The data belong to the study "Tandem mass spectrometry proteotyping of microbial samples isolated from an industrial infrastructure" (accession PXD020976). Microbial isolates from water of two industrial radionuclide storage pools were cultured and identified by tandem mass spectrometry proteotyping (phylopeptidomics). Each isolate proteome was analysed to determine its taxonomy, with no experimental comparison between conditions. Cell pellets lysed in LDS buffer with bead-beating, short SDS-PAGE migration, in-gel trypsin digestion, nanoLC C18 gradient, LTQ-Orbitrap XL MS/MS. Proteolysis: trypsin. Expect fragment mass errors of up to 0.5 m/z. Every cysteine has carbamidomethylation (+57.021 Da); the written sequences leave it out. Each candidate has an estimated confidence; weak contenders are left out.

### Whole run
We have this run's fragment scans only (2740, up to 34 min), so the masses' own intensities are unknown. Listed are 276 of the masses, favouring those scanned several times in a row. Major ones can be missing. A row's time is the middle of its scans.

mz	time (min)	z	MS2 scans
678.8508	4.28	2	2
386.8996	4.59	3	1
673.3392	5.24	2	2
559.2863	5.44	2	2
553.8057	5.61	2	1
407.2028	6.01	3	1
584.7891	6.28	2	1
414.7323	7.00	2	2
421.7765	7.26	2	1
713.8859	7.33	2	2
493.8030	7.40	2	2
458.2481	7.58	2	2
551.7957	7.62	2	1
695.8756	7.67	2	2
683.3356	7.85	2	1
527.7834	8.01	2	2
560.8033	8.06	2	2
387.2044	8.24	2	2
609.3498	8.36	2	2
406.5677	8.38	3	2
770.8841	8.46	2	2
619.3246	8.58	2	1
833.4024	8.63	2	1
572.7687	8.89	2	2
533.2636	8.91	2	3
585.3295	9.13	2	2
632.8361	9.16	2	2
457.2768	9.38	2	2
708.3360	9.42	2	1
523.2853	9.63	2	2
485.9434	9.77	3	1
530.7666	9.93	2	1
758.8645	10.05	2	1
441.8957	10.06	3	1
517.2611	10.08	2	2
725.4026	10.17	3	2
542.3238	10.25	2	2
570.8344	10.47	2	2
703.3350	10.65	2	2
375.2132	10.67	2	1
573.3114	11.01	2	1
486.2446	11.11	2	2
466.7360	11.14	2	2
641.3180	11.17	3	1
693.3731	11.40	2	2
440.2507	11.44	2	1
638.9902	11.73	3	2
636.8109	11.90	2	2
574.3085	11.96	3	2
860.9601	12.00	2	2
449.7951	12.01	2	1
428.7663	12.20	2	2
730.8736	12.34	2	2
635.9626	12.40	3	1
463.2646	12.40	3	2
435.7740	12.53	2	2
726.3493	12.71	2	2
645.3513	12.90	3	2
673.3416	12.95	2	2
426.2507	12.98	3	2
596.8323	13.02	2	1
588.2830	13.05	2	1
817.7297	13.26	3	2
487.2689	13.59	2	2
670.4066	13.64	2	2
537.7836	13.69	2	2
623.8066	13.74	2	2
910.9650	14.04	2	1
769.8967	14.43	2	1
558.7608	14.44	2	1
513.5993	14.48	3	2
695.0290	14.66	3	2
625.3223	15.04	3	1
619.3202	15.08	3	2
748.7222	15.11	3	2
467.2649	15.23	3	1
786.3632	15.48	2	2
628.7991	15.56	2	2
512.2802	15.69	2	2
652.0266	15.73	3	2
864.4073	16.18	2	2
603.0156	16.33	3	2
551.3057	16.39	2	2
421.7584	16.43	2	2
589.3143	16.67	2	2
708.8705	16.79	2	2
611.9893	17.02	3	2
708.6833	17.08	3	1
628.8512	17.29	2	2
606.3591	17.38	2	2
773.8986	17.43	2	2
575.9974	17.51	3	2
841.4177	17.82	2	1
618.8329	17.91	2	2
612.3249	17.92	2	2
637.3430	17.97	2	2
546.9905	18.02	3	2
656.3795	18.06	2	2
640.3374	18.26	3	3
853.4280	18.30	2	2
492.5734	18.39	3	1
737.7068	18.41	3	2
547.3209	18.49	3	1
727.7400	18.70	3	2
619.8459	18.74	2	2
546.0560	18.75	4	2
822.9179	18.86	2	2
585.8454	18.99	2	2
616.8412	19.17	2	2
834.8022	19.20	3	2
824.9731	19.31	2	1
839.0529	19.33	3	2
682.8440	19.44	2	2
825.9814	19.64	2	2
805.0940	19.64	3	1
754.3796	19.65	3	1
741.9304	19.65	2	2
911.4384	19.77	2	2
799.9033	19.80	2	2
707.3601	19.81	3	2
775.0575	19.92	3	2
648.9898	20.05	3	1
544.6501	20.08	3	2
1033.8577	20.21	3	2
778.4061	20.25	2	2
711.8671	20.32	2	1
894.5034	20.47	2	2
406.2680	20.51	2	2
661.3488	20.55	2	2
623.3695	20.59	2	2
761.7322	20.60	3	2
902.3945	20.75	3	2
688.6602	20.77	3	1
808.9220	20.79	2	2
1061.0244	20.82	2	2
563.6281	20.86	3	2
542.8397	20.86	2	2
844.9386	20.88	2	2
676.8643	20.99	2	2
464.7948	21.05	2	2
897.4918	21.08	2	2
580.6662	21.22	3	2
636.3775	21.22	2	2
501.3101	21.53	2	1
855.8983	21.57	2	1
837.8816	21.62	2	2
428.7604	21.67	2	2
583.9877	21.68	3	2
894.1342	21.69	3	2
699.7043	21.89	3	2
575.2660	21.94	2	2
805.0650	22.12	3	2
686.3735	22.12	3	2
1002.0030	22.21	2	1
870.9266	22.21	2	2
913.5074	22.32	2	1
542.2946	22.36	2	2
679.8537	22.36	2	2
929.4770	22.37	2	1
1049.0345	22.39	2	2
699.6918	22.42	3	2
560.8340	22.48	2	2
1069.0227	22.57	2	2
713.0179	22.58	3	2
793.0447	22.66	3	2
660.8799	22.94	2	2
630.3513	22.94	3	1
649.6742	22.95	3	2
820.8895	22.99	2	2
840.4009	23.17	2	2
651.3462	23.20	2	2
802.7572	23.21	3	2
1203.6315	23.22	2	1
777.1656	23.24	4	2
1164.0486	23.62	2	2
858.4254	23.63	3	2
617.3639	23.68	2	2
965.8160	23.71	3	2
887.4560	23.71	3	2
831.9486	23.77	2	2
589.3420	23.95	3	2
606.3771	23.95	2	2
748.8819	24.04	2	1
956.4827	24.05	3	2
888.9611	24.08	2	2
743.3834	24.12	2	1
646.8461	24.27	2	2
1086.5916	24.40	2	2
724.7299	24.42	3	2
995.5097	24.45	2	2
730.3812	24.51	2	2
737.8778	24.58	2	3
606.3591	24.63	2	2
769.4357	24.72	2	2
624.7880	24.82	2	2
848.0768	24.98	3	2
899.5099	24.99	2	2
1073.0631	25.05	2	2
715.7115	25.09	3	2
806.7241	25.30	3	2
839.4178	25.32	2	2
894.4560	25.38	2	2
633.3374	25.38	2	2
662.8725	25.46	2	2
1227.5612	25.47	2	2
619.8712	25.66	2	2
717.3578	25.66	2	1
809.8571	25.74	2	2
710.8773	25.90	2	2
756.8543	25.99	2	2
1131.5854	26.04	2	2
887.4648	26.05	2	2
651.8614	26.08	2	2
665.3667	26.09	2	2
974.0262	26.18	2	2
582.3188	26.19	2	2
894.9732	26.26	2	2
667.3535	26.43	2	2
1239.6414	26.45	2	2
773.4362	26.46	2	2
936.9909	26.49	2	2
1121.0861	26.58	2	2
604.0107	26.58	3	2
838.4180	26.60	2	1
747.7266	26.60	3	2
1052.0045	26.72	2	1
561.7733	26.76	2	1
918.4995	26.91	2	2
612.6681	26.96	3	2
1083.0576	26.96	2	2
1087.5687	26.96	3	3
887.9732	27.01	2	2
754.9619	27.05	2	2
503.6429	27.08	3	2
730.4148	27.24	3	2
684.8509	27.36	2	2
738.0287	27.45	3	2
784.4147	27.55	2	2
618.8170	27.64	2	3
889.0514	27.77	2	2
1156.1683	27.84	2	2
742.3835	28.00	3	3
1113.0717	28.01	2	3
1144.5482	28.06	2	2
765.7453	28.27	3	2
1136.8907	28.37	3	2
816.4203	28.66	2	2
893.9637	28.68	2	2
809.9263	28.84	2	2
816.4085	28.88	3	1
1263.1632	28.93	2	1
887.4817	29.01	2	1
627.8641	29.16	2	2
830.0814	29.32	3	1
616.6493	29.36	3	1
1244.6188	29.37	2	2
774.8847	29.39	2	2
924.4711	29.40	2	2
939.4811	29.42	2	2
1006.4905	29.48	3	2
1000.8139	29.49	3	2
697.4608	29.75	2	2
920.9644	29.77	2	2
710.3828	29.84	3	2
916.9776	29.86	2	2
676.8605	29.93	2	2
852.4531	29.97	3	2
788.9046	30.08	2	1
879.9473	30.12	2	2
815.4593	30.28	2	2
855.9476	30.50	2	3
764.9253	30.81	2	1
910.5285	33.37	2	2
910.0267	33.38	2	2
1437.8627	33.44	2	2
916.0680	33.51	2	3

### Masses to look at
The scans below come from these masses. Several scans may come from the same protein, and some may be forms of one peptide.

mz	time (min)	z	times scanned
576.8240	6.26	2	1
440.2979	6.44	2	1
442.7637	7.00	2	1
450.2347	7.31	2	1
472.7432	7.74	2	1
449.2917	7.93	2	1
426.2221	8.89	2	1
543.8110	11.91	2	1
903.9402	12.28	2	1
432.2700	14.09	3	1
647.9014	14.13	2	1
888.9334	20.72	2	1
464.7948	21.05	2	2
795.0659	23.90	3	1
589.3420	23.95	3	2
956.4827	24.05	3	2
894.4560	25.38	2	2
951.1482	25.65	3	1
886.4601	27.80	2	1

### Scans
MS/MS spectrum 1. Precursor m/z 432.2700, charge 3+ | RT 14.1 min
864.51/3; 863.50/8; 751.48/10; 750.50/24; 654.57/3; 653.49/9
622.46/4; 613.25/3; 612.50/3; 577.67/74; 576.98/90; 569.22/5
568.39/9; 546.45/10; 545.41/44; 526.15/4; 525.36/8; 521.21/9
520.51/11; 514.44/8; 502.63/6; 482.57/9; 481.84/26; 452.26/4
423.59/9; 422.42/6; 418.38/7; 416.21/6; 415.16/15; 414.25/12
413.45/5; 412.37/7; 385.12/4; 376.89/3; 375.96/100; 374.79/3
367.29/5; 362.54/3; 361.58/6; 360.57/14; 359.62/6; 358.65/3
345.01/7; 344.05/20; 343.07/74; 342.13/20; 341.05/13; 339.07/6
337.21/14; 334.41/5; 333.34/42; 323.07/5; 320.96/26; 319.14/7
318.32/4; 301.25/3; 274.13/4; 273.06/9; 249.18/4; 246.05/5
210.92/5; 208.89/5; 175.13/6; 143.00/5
Fragment matches:
175.13  y1
333.34  y3
545.41  y5
337.21  y6 2+
520.51  y9 2+
576.98  y10 2+
612.50  y11 2+
143.00  b2
412.37  b4
622.46  b6
750.50  b7
375.96  b7 2+
863.50  b8
481.84  b9 2+
525.36  b10 2+
414.25  y4-H2O
423.59  b8-H2O 2+
546.45  y5 isotope
751.48  b7 isotope
864.51  b8 isotope
Peptide call: AALRPLQIVSAR, probability 99%
Protein: 40S ribosomal protein S7 (LEL_08117, A0A168F1N6, Akanthomyces lecanii)

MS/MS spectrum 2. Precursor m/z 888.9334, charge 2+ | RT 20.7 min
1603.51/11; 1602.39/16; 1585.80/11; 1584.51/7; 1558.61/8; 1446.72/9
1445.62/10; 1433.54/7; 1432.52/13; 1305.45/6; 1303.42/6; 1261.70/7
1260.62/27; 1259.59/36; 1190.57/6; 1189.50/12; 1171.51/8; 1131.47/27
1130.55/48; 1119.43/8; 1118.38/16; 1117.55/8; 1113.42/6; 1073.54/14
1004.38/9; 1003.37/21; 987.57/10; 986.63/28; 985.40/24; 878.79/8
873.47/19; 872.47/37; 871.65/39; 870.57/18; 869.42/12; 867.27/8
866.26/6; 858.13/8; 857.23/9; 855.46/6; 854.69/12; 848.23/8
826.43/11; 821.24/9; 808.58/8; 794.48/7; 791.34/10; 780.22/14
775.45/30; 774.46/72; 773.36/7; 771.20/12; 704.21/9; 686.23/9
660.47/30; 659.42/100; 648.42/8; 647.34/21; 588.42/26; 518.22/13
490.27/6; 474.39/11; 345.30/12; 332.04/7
Fragment matches:
345.30  y3
474.39  y4
588.42  y5
659.42  y6
774.46  y7
986.63  y9
1073.54  y10
1130.55  y11
1259.59  y12
1445.62  y13
1558.61  y14
780.22  y14 2+
332.04  b3
518.22  b4
647.34  b5
704.21  b6
791.34  b7
1003.37  b9
1118.38  b10
1189.50  b11
1303.42  b12
1432.52  b13
869.42  y8-H2O
1113.42  y11-NH3
686.23  b6-H2O
773.36  b7-H2O
985.40  b9-H2O
1171.51  b11-H2O
1585.80  b15-NH3
490.27  a4
648.42  b5 isotope
660.47  y6 isotope
775.45  y7 isotope
987.57  y9 isotope
1004.38  b9 isotope
1119.43  b10 isotope
1131.47  y11 isotope
1190.57  b11 isotope
1260.62  y12 isotope
1433.54  b13 isotope
1446.72  y13 isotope
Peptide call: AM(+15.99)LWEGSVLDANEGIR, probability 99%
Protein: Citrate synthase (LEL_09272, A0A168D0X9, Akanthomyces lecanii)

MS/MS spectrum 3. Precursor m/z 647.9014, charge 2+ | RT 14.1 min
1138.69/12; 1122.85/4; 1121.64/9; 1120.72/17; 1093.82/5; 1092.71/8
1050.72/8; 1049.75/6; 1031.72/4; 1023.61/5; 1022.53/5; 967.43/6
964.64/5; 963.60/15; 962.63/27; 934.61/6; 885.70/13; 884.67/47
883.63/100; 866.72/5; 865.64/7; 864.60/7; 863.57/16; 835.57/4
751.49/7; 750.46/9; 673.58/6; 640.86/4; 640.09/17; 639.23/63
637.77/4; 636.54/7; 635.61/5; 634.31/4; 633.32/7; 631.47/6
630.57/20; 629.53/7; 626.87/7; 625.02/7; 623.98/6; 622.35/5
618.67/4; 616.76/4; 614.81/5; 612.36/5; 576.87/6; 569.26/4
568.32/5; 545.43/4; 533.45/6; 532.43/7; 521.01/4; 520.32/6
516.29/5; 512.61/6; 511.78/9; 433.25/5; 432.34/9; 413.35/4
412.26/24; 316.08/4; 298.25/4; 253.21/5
Same neutral mass as scan 1, at another charge and at about the same time. Shared peaks include scan 1's b4, b6, b7, b8, y5, y9 2+, y10 2+ and y11 2+.
Fragment matches:
432.34  y4
545.43  y5
883.63  y8
520.32  y9 2+
576.87  y10 2+
612.36  y11 2+
412.26  b4
622.35  b6
750.46  b7
863.57  b8
962.63  b9
1049.75  b10
1120.72  b11
865.64  y8-H2O
1031.72  b10-H2O
835.57  a8
934.61  a9
1092.71  a11
639.23  parent-H2O 2+
413.35  b4 isotope
864.60  b8 isotope
866.72  y8-H2O isotope
884.67  y8 isotope
963.60  b9 isotope
1121.64  b11 isotope
Peptide call: AALRPLQIVSAR, probability 99%
Protein: 40S ribosomal protein S7 (LEL_08117, A0A168F1N6, Akanthomyces lecanii)

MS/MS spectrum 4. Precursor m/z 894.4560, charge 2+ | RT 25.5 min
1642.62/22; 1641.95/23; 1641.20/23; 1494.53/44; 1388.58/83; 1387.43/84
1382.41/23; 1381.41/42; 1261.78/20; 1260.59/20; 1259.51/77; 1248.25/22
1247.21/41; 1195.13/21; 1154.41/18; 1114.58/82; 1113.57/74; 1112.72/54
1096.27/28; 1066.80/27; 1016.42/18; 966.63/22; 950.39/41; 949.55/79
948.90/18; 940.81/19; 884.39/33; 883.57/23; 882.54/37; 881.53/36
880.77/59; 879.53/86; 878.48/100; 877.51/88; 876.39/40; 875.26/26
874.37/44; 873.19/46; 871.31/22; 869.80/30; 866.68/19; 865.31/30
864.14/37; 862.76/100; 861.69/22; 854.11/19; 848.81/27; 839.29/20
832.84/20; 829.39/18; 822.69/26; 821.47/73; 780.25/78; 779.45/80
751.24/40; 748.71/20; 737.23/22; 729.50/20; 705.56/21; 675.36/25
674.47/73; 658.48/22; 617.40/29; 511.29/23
Fragment matches:
617.40  y5
674.47  y6
821.47  y7
878.48  y8
949.55  y9
1112.72  y10
1259.51  y11
1387.43  y13
751.24  y14 2+
779.45  y15 2+
839.29  b8
1114.58  b11
1494.53  b15
1641.95  b16
511.29  b6-H2O
675.36  y6 isotope
950.39  y9 isotope
1260.59  y11 isotope
1388.58  y13 isotope
Peptide call: TEGLGAM(+15.99)YAGFGPILFK, probability 99%
Protein: Mitochondrial phosphate carrier protein (LEL_05755, A0A168G5X5, Akanthomyces lecanii)

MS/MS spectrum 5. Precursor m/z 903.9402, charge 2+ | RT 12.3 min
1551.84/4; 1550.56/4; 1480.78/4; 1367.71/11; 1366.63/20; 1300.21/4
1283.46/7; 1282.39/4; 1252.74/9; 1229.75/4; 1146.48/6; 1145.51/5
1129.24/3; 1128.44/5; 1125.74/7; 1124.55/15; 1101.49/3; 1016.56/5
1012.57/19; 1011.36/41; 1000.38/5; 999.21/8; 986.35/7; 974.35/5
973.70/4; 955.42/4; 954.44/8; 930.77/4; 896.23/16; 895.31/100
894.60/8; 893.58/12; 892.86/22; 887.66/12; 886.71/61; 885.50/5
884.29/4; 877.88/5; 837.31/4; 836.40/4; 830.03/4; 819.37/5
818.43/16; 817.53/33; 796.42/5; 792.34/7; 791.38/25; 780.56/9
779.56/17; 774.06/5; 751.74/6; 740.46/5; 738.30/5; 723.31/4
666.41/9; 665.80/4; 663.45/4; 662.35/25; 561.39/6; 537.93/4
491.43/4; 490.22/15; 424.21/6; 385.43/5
Fragment matches:
490.22  y4
561.39  y5
662.35  y6
791.38  y7
954.44  y8
1011.36  y9
1124.55  y10
1252.74  y11
1366.63  y12
740.46  y13 2+
796.42  b7
1016.56  b9
1145.51  b10
424.21  b4-NH3
666.41  b6-NH3
779.56  b7-NH3
836.40  b8-NH3
895.31  parent-H2O 2+
663.45  y6 isotope
780.56  b7-NH3 isotope
792.34  y7 isotope
955.42  y8 isotope
1125.74  y10 isotope
1367.71  y12 isotope
Peptide call: QQAINQLGYETASNNR, probability 99%
Protein: Mitochondrial phosphate carrier protein (LEL_05755, A0A168G5X5, Akanthomyces lecanii)

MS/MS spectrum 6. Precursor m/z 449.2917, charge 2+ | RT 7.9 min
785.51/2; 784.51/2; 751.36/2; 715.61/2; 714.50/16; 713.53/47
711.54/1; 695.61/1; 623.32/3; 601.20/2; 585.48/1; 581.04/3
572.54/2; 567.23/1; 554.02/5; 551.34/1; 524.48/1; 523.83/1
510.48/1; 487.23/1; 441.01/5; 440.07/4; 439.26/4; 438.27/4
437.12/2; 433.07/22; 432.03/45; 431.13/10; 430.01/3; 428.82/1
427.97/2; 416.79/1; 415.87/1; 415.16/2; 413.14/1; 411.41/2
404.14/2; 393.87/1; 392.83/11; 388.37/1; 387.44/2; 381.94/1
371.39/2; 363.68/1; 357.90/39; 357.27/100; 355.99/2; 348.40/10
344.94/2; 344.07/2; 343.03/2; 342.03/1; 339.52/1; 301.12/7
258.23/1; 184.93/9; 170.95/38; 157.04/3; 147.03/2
Fragment matches:
713.53  y6
357.27  y6 2+
392.83  y7 2+
184.93  b2
623.32  b6
348.40  y6-H2O 2+
157.04  a2
714.50  y6 isotope
Peptide call: IAPEVLKK, probability 80%
Protein: Citrate synthase (LEL_09272, A0A168D0X9, Akanthomyces lecanii), if the peptide is right

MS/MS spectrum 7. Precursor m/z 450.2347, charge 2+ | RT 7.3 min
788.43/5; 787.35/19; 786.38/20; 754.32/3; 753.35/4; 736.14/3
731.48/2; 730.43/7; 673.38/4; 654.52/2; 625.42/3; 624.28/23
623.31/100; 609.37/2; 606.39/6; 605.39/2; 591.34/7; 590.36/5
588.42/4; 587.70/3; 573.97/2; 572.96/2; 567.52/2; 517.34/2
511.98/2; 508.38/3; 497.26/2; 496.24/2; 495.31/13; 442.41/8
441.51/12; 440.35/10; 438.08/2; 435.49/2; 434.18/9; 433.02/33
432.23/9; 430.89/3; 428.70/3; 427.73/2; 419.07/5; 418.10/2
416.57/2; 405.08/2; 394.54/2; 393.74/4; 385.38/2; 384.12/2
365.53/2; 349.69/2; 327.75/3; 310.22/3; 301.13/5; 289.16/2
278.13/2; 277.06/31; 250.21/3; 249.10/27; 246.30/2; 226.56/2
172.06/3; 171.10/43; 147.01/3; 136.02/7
Fragment matches:
147.01  y1
310.22  y2
495.31  y4
623.31  y5
786.38  y6
277.06  b2
405.08  b3
590.36  b5
753.35  b6
249.10  a2
441.51  parent-H2O 2+
136.02  Y immonium
496.24  y4 isotope
624.28  y5 isotope
Peptide call: IYQNAYK, probability 95%
Protein: Citrate synthase (LEL_09272, A0A168D0X9, Akanthomyces lecanii)

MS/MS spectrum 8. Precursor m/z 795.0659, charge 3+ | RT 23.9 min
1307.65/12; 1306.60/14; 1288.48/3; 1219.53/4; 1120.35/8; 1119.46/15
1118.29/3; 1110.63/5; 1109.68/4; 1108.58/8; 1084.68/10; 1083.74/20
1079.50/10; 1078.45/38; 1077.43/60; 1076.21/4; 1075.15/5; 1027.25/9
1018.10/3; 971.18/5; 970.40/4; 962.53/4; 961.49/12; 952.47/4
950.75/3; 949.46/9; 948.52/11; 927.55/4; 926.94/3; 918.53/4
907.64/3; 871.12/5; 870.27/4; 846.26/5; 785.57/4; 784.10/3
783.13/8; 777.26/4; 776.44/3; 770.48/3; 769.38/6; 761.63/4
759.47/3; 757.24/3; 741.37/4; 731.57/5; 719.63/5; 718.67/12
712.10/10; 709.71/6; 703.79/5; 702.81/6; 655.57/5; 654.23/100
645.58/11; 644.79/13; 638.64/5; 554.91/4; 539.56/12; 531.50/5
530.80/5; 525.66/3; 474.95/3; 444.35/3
Fragment matches:
444.35  y4
531.50  y5
731.57  y7
961.49  y9
1108.58  y10
554.91  y10 2+
1306.60  y12
654.23  y12 2+
718.67  y13 2+
948.52  b8
1077.43  b9
539.56  b9 2+
712.10  b12 2+
769.38  b13 2+
926.94  b16 2+
970.40  b17 2+
1027.25  b18 2+
1083.74  b19 2+
1119.46  b20 2+
962.53  y9 isotope
1078.45  b9 isotope
1109.68  y10 isotope
1307.65  y12 isotope
Peptide call: GLNKADYWEPTFDDSISLLAK, probability 99%
Protein: Citrate synthase (LEL_09272, A0A168D0X9, Akanthomyces lecanii)

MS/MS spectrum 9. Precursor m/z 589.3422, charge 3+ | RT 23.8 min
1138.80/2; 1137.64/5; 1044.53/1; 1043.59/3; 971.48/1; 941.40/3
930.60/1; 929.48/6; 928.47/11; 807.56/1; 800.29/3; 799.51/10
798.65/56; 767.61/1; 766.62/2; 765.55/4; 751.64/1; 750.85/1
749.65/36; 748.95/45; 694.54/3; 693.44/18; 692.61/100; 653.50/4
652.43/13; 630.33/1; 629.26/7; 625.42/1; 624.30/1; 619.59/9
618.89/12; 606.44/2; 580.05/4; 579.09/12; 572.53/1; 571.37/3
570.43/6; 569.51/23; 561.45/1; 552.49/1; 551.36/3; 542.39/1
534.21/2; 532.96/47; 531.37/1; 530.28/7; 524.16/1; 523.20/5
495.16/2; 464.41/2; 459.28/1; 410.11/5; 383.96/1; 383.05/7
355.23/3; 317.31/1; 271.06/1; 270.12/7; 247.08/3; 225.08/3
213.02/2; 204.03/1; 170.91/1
Fragment matches:
941.40  y8
1137.64  y10
569.51  y10 2+
618.89  y11 2+
692.61  y12 2+
748.95  y13 2+
798.65  y14 2+
532.96  y14 3+
270.12  b3
383.05  b4
530.28  b5
629.26  b6
355.23  a4
383.96  b4 isotope
531.37  b5 isotope
630.33  b6 isotope
1138.80  y10 isotope
Peptide call: AVVIFVPVPSLQGFHR, probability 90%
Protein: 40S ribosomal protein S7 (LEL_08117, A0A168F1N6, Akanthomyces lecanii)

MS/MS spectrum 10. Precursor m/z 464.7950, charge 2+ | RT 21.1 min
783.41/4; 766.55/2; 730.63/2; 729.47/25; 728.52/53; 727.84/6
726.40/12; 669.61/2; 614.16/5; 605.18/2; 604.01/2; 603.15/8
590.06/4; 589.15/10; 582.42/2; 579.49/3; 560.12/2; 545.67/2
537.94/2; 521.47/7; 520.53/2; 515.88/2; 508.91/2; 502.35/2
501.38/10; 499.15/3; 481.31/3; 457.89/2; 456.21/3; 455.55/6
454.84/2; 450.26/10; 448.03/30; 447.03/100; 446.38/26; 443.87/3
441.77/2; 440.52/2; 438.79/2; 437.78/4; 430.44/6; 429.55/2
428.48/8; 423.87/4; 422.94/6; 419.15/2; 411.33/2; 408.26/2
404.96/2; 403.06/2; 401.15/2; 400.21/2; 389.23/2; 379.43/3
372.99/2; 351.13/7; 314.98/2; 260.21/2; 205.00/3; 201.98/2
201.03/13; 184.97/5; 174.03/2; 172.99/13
Fragment matches:
430.44  y4
501.38  y5
728.52  y7
201.03  b2
428.48  b4
481.31  b5-H2O
172.99  a2
429.55  b4 isotope
502.35  y5 isotope
729.47  y7 isotope
Peptide call: SINLAGLLK, probability 99%
Protein: Citrate synthase (LEL_09272, A0A168D0X9, Akanthomyces lecanii)

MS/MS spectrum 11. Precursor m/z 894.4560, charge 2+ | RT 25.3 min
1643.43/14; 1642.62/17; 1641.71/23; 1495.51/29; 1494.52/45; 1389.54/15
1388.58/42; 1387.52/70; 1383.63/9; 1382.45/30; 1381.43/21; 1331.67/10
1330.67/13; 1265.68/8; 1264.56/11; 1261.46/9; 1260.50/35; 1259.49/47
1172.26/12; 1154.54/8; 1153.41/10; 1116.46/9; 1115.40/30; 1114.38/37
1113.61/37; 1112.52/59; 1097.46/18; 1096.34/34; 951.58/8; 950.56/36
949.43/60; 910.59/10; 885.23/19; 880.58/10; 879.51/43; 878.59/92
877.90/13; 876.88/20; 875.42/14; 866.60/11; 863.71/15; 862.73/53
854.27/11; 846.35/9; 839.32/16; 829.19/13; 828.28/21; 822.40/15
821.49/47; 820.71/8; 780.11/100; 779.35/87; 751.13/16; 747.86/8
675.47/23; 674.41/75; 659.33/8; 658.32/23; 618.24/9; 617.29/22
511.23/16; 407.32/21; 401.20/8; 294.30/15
Same precursor as scan 4 and at about the same time. The peaks in common include scan 4's y7, y8, y9, y10, y11, y13, y14 2+ and y15 2+.
Fragment matches:
294.30  y2
407.32  y3
617.29  y5
674.41  y6
821.49  y7
878.59  y8
949.43  y9
1112.52  y10
1259.49  y11
1330.67  y12
1387.52  y13
751.13  y14 2+
779.35  y15 2+
401.20  b4
839.32  b8
1381.43  b14
1494.52  b15
1641.71  b16
511.23  b6-H2O
658.32  b7-H2O
1096.34  b11-H2O
1153.41  b12-H2O
885.23  parent-H2O 2+
618.24  y5 isotope
659.33  b7-H2O isotope
675.47  y6 isotope
822.40  y7 isotope
879.51  y8 isotope
950.56  y9 isotope
1097.46  b11-H2O isotope
1113.61  y10 isotope
1154.54  b12-H2O isotope
1260.50  y11 isotope
1331.67  y12 isotope
1388.58  y13 isotope
1495.51  b15 isotope
1642.62  b16 isotope
Peptide call: TEGLGAM(+15.99)YAGFGPILFK, probability 99%
Protein: Mitochondrial phosphate carrier protein (LEL_05755, A0A168G5X5, Akanthomyces lecanii)

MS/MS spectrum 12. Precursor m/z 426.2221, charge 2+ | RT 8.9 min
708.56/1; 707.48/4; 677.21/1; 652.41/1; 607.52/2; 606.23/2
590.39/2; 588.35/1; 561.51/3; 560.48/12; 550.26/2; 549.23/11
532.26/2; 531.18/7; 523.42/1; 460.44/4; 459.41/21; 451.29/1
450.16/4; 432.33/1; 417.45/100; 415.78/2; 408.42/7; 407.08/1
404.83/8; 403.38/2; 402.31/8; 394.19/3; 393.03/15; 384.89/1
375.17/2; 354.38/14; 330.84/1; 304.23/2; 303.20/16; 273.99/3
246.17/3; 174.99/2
Fragment matches:
246.17  y2
303.20  y3
402.31  y4
459.41  y5
560.48  y6
707.48  y7
354.38  y7 2+
393.03  b4
450.16  b5
549.23  b6
606.23  b7
273.99  b3-H2O
375.17  b4-H2O
531.18  b6-H2O
417.45  parent-H2O 2+
394.19  b4 isotope
403.38  y4 isotope
451.29  b5 isotope
460.44  y5 isotope
532.26  b6-H2O isotope
550.26  b6 isotope
561.51  y6 isotope
708.56  y7 isotope
Peptide call: GSFTGVGAR, probability 99%
Protein: Mitochondrial phosphate carrier protein (LEL_05755, A0A168G5X5, Akanthomyces lecanii)

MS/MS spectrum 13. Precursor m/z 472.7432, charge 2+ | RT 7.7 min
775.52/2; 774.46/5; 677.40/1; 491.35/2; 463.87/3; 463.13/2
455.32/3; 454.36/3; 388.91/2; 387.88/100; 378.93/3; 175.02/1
Fragment matches:
491.35  y5
677.40  y7
774.46  y8
387.88  y8 2+
454.36  b5
378.93  y8-H2O 2+
463.87  parent-H2O 2+
775.52  y8 isotope
Peptide call: GLPGEGTASR, probability 90%
Protein: Mitochondrial phosphate carrier protein (LEL_05755, A0A168G5X5, Akanthomyces lecanii)

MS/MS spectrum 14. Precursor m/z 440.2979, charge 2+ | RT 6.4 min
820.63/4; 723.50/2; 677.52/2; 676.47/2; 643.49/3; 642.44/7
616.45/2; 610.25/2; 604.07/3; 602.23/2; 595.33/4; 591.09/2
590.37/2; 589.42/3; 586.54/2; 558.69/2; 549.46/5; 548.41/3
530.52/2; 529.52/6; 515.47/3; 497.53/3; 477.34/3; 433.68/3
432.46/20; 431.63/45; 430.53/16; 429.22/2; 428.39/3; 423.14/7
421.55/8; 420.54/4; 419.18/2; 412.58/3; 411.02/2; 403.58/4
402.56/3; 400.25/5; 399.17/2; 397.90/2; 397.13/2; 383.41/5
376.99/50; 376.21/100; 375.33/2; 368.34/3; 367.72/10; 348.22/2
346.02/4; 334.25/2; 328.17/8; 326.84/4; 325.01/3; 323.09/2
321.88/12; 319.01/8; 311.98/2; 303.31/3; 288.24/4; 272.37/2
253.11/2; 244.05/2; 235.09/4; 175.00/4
Fragment matches:
400.25  y3
723.50  y6
367.72  b6 2+
253.11  b2-NH3
431.63  parent-H2O 2+
Peptide call: RILPRPK, probability 90%
Protein: 40S ribosomal protein S7 (LEL_08117, A0A168F1N6, Akanthomyces lecanii)

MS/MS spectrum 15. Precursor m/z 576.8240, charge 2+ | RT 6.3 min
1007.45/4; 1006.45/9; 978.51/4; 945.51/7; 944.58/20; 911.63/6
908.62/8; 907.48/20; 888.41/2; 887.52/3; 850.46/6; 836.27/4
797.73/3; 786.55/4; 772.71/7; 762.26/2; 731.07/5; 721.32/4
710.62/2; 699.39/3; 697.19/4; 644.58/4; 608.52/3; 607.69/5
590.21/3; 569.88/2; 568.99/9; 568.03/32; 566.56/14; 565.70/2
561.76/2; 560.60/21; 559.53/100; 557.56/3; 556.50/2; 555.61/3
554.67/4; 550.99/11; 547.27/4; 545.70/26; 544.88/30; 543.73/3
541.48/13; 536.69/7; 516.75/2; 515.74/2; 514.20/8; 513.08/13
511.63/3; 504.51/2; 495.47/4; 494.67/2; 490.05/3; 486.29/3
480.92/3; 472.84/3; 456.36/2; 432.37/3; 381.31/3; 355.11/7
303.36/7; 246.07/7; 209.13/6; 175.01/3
Fragment matches:
246.07  y2
432.37  y4
887.52  y8
944.58  y9
541.48  y10 2+
209.13  b2
381.31  b4
721.32  b7
907.48  b9
1006.45  b10
568.03  parent-H2O 2+
908.62  b9 isotope
945.51  y9 isotope
1007.45  b10 isotope
Peptide call: AHGDKVIGEVK, probability 99%
Protein: Citrate synthase (LEL_09272, A0A168D0X9, Akanthomyces lecanii)

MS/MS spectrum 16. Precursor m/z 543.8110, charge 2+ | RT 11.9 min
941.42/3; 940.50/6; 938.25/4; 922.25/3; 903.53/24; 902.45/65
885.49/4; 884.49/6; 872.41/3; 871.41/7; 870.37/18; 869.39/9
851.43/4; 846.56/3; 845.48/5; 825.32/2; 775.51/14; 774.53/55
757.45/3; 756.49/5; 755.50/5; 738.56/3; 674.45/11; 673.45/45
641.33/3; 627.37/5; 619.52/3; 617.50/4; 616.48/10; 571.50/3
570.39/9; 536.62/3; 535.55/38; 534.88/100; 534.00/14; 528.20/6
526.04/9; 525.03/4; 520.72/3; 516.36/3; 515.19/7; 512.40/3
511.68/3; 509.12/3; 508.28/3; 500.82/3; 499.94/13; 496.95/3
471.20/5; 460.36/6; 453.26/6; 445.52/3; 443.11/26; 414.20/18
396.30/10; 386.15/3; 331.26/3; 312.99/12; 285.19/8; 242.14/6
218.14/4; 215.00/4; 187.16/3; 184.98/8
Fragment matches:
218.14  y2
331.26  y3
460.36  y4
616.48  y6
673.45  y7
774.53  y8
845.48  y9
902.45  y10
184.98  b2
242.14  b3
312.99  b4
414.20  b5
471.20  b6
528.20  b7
627.37  b8
869.39  b10
940.50  b11
884.49  y10-H2O
396.30  b5-H2O
453.26  b6-H2O
851.43  b10-H2O
285.19  a4
386.15  a5
534.88  parent-H2O 2+
617.50  y6 isotope
674.45  y7 isotope
775.51  y8 isotope
846.56  y9 isotope
903.53  y10 isotope
941.42  b11 isotope
Peptide call: ALGATGGVEIAK, probability 99%
Protein: Mitochondrial phosphate carrier protein (LEL_05755, A0A168G5X5, Akanthomyces lecanii)

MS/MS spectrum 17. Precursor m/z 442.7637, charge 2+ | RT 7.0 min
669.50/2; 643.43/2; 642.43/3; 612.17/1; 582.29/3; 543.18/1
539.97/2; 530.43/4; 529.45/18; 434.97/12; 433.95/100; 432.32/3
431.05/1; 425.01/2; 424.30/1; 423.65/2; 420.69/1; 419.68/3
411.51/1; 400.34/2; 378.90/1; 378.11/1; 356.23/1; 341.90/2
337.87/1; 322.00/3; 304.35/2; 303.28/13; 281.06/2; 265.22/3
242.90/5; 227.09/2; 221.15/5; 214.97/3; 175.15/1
Fragment matches:
303.28  y2
432.32  y3
529.45  y4
265.22  y4 2+
642.43  y5
322.00  y5 2+
582.29  b5
433.95  parent-H2O 2+
530.43  y4 isotope
643.43  y5 isotope
Peptide call: EIIPEKR, probability 99%
Protein: Citrate synthase (LEL_09272, A0A168D0X9, Akanthomyces lecanii)

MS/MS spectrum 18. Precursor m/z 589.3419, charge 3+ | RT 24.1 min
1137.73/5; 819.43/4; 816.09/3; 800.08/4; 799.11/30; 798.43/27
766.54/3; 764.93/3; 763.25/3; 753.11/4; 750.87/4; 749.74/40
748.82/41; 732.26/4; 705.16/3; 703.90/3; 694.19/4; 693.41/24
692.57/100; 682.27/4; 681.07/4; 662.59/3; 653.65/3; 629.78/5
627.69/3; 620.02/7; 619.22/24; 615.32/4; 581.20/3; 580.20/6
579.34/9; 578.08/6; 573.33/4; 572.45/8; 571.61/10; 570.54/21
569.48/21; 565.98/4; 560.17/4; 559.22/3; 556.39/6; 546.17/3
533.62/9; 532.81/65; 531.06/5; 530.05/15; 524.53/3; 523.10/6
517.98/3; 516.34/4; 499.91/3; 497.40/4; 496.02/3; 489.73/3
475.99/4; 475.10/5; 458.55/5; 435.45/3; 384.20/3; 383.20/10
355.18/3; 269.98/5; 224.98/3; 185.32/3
The same precursor as scan 9 and at about the same time. Shared peaks include scan 9's b4, b5, y10 2+, y11 2+, y12 2+, y13 2+, y14 2+ and y14 3+.
Fragment matches:
516.34  y4
569.48  y10 2+
619.22  y11 2+
692.57  y12 2+
748.82  y13 2+
798.43  y14 2+
532.81  y14 3+
269.98  b3
383.20  b4
530.05  b5
384.20  b4 isotope
531.06  b5 isotope
Peptide call: AVVIFVPVPSLQGFHR, probability 90%
Protein: 40S ribosomal protein S7 (LEL_08117, A0A168F1N6, Akanthomyces lecanii)

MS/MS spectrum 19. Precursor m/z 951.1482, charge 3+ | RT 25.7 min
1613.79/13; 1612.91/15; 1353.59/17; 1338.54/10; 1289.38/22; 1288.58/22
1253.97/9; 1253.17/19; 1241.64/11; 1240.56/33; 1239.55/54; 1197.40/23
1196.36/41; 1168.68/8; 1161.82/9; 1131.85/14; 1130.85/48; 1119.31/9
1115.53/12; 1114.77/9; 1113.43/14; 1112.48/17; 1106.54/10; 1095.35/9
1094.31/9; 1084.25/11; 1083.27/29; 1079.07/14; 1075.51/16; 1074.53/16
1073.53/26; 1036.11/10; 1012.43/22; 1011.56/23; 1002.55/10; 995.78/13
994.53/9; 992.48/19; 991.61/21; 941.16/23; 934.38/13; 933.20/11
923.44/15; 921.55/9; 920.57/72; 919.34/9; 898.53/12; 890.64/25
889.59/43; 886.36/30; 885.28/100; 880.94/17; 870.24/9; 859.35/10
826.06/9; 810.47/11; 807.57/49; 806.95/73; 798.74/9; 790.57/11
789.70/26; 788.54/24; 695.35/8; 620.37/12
Fragment matches:
1612.91  y14
806.95  y14 2+
885.28  y15 2+
920.57  y16 2+
991.61  y18 2+
1130.85  y20 2+
1196.36  y21 2+
870.24  b7
941.16  b8
1083.27  b10
620.37  b11 2+
789.70  b14 2+
889.59  b16 2+
995.78  b18 2+
1353.59  b24 2+
1036.11  b19-H2O 2+
1239.55  b11 or b22 2+
1288.58  b23 2+ or y23 2+
1084.25  b10 isotope
1613.79  y14 isotope
Peptide call: FEALMDYAAARPEIAQDPVFQLVEK, probability 99%
Protein: Citrate synthase (LEL_09272, A0A168D0X9, Akanthomyces lecanii)

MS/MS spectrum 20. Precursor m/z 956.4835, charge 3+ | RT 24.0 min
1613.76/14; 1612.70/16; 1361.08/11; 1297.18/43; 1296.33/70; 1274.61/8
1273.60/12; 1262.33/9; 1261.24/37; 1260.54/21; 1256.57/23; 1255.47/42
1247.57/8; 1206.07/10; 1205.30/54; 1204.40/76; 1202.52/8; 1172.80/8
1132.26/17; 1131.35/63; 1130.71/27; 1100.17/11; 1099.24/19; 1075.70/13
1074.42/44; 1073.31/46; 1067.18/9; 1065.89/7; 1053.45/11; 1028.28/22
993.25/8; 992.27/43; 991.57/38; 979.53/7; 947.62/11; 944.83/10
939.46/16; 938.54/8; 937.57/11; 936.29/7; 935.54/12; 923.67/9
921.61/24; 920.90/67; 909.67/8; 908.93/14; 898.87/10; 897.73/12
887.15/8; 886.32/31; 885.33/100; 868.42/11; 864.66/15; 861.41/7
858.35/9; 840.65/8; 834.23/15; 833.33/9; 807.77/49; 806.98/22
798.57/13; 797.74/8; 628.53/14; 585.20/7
Relative to scan 19, the neutral mass is about 16.01 Da heavier. Shared peaks include scan 19's y14, y14 2+, y15 2+, y16 2+, y18 2+ and y20 2+. Moved by the same mass, divided by the ion's charge: scan 19's b10 to 1099.24, b14 2+ to 797.74, b16 2+ to 897.73, y21 2+ to 1204.40.
Fragment matches:
1074.42  y9
1202.52  y10
1273.60  y11
1612.70  y14
806.98  y14 2+
885.33  y15 2+
920.90  y16 2+
991.57  y18 2+
1073.31  y19 2+
1130.71  y20 2+
1204.40  y21 2+
1260.54  y22 2+
840.65  y22 3+
1028.28  b9
1099.24  b10
1255.47  b11
797.74  b14 2+
833.33  b15 2+
897.73  b16 2+
1053.45  b19 2+
1247.57  b22 2+
1296.33  y23 2+ or b23 2+
1361.08  b24 2+ or y24 2+
1100.17  b10 isotope
1256.57  b11 isotope
1274.61  y11 isotope
1613.76  y14 isotope
Peptide call: FEALM(+15.99)DYAAARPEIAQDPVFQLVEK, probability 99%
Protein: Citrate synthase (LEL_09272, A0A168D0X9, Akanthomyces lecanii)

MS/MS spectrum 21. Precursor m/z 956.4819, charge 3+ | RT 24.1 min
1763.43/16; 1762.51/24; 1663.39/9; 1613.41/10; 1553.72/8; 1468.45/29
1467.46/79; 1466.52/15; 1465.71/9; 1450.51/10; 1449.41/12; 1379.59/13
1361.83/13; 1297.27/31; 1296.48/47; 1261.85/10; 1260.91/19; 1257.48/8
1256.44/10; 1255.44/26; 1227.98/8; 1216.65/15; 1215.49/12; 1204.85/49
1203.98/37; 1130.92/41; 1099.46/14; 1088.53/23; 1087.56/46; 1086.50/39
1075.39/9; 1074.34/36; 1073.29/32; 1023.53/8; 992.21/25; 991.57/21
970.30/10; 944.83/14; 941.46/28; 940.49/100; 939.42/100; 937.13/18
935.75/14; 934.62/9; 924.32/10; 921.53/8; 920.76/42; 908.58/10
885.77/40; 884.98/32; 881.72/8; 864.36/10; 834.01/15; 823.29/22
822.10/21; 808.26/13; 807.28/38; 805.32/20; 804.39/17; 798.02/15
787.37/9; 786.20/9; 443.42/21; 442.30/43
The same precursor as scan 20 and at about the same time. Recurring here: scan 20's y14 2+, y15 2+, y16 2+, y18 2+, y19 2+, y20 2+, y21 2+ and y22 2+.
Fragment matches:
1074.34  y9
807.28  y14 2+
884.98  y15 2+
920.76  y16 2+
991.57  y18 2+
1073.29  y19 2+
1130.92  y20 2+
1203.98  y21 2+
1260.91  y22 2+
1099.46  b10
1255.44  b11
939.42  b8-H2O
798.02  b14 2+ or y14-H2O 2+
1296.48  y23 2+ or b23 2+
1075.39  y9 isotope
1256.44  b11 isotope
Peptide call: FEALM(+15.99)DYAAARPEIAQDPVFQLVEK, probability 90%
Protein: Citrate synthase (LEL_09272, A0A168D0X9, Akanthomyces lecanii)

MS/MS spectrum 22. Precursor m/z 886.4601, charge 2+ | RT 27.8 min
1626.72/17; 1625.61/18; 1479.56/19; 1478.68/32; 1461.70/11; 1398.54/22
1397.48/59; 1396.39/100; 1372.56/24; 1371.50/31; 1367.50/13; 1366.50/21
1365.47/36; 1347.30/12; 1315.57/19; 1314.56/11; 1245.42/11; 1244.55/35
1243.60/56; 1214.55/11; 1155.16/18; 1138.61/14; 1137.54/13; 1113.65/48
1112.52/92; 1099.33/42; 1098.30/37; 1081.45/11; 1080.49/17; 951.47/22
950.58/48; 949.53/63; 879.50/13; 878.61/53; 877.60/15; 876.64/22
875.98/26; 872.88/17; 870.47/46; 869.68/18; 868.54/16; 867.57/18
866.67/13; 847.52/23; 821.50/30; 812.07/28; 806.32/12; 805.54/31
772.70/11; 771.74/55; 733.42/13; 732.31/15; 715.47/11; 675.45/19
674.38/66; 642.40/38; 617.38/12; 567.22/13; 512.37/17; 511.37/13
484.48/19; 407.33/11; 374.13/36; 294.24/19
Relative to scan 4, the neutral mass is about 15.99 Da lighter. Shared peaks include scan 4's y5, y6, y7, y8, y9 and y10. Moved by the same mass: scan 4's b11 to 1098.30, b15 to 1478.68, b16 to 1625.61, y11 to 1243.60, y13 to 1371.50.
Fragment matches:
294.24  y2
407.33  y3
617.38  y5
674.38  y6
821.50  y7
878.61  y8
949.53  y9
1112.52  y10
1243.60  y11
1314.56  y12
1371.50  y13
771.74  y15 2+
1098.30  b11
1365.47  b14
1478.68  b15
1625.61  b16
511.37  b6-H2O
1080.49  b11-H2O
1137.54  b12-H2O
675.45  y6 isotope
879.50  y8 isotope
950.58  y9 isotope
1081.45  b11-H2O isotope
1113.65  y10 isotope
1244.55  y11 isotope
1366.50  b14 isotope
1372.56  y13 isotope
1479.56  b15 isotope
1626.72  b16 isotope
Peptide call: TEGLGAMYAGFGPILFK, probability 99%
Protein: Mitochondrial phosphate carrier protein (LEL_05755, A0A168G5X5, Akanthomyces lecanii)

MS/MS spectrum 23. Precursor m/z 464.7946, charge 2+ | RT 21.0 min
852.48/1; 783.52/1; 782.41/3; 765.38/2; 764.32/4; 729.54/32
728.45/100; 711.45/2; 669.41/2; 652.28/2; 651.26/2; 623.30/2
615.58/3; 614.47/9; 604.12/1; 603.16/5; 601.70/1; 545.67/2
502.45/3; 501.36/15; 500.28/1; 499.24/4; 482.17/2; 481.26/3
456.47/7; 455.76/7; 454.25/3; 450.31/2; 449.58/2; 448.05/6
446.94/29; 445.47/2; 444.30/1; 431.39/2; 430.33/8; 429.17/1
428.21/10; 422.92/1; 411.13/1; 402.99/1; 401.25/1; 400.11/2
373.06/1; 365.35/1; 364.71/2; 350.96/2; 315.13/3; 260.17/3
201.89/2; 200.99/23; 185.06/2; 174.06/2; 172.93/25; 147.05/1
The same precursor as scan 10 and at about the same time. Recurring here: scan 10's b2, b4, y4, y5 and y7.
Fragment matches:
260.17  y2
430.33  y4
501.36  y5
614.47  y6
728.45  y7
364.71  y7 2+
200.99  b2
315.13  b3
428.21  b4
499.24  b5
782.41  b8
481.26  b5-H2O
764.32  b8-H2O
172.93  a2
455.76  parent-H2O 2+
429.17  b4 isotope
431.39  y4 isotope
500.28  b5 isotope
502.45  y5 isotope
615.58  y6 isotope
729.54  y7 isotope
783.52  b8 isotope
Peptide call: SINLAGLLK, probability 99%
Protein: Citrate synthase (LEL_09272, A0A168D0X9, Akanthomyces lecanii)

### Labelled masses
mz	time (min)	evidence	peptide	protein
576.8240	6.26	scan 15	AHGDKVIGEVK	Citrate synthase (A0A168D0X9)
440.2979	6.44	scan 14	RILPRPK	40S ribosomal protein S7 (A0A168F1N6)
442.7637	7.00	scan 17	EIIPEKR	Citrate synthase (A0A168D0X9)
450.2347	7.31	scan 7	IYQNAYK	Citrate synthase (A0A168D0X9)
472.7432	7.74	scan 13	GLPGEGTASR	Mitochondrial phosphate carrier protein (A0A168G5X5)
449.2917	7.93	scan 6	IAPEVLKK (uncertain)	Citrate synthase (A0A168D0X9), if the peptide is right
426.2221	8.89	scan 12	GSFTGVGAR	Mitochondrial phosphate carrier protein (A0A168G5X5)
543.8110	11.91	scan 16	ALGATGGVEIAK	Mitochondrial phosphate carrier protein (A0A168G5X5)
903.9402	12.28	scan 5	QQAINQLGYETASNNR	Mitochondrial phosphate carrier protein (A0A168G5X5)
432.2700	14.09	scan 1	AALRPLQIVSAR	40S ribosomal protein S7 (A0A168F1N6)
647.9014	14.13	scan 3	AALRPLQIVSAR	40S ribosomal protein S7 (A0A168F1N6)
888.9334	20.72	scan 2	AM(+15.99)LWEGSVLDANEGIR	Citrate synthase (A0A168D0X9)
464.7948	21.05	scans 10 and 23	SINLAGLLK	Citrate synthase (A0A168D0X9)
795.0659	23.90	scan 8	GLNKADYWEPTFDDSISLLAK	Citrate synthase (A0A168D0X9)
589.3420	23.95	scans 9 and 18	AVVIFVPVPSLQGFHR	40S ribosomal protein S7 (A0A168F1N6)
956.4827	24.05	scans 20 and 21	FEALM(+15.99)DYAAARPEIAQDPVFQLVEK	Citrate synthase (A0A168D0X9)
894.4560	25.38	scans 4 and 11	TEGLGAM(+15.99)YAGFGPILFK	Mitochondrial phosphate carrier protein (A0A168G5X5)
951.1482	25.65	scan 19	FEALMDYAAARPEIAQDPVFQLVEK	Citrate synthase (A0A168D0X9)
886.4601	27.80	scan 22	TEGLGAMYAGFGPILFK	Mitochondrial phosphate carrier protein (A0A168G5X5)

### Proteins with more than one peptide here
- Scans 1, 3, 9, 14 and 18: 3 peptides of 40S ribosomal protein S7 (LEL_08117, A0A168F1N6, Akanthomyces lecanii). These scans cover residues 42-53, 63-78 and 103-109 of its 202 residues.
- Scans 2, 7, 8, 10, 15, 17, 19, 20, 21 and 23: 7 peptides of Citrate synthase (LEL_09272, A0A168D0X9, Akanthomyces lecanii). These scans cover residues 42-48, 56-66, 79-94, 190-210, 218-224, 363-387 and 459-467 of its 472 residues. Scan 6 may belong here too.
- Scans 4, 5, 11, 12, 13, 16 and 22: 5 peptides of Mitochondrial phosphate carrier protein (LEL_05755, A0A168G5X5, Akanthomyces lecanii). These scans cover residues 116-131, 180-196, 263-272, 284-292 and 313-324 of its 324 residues.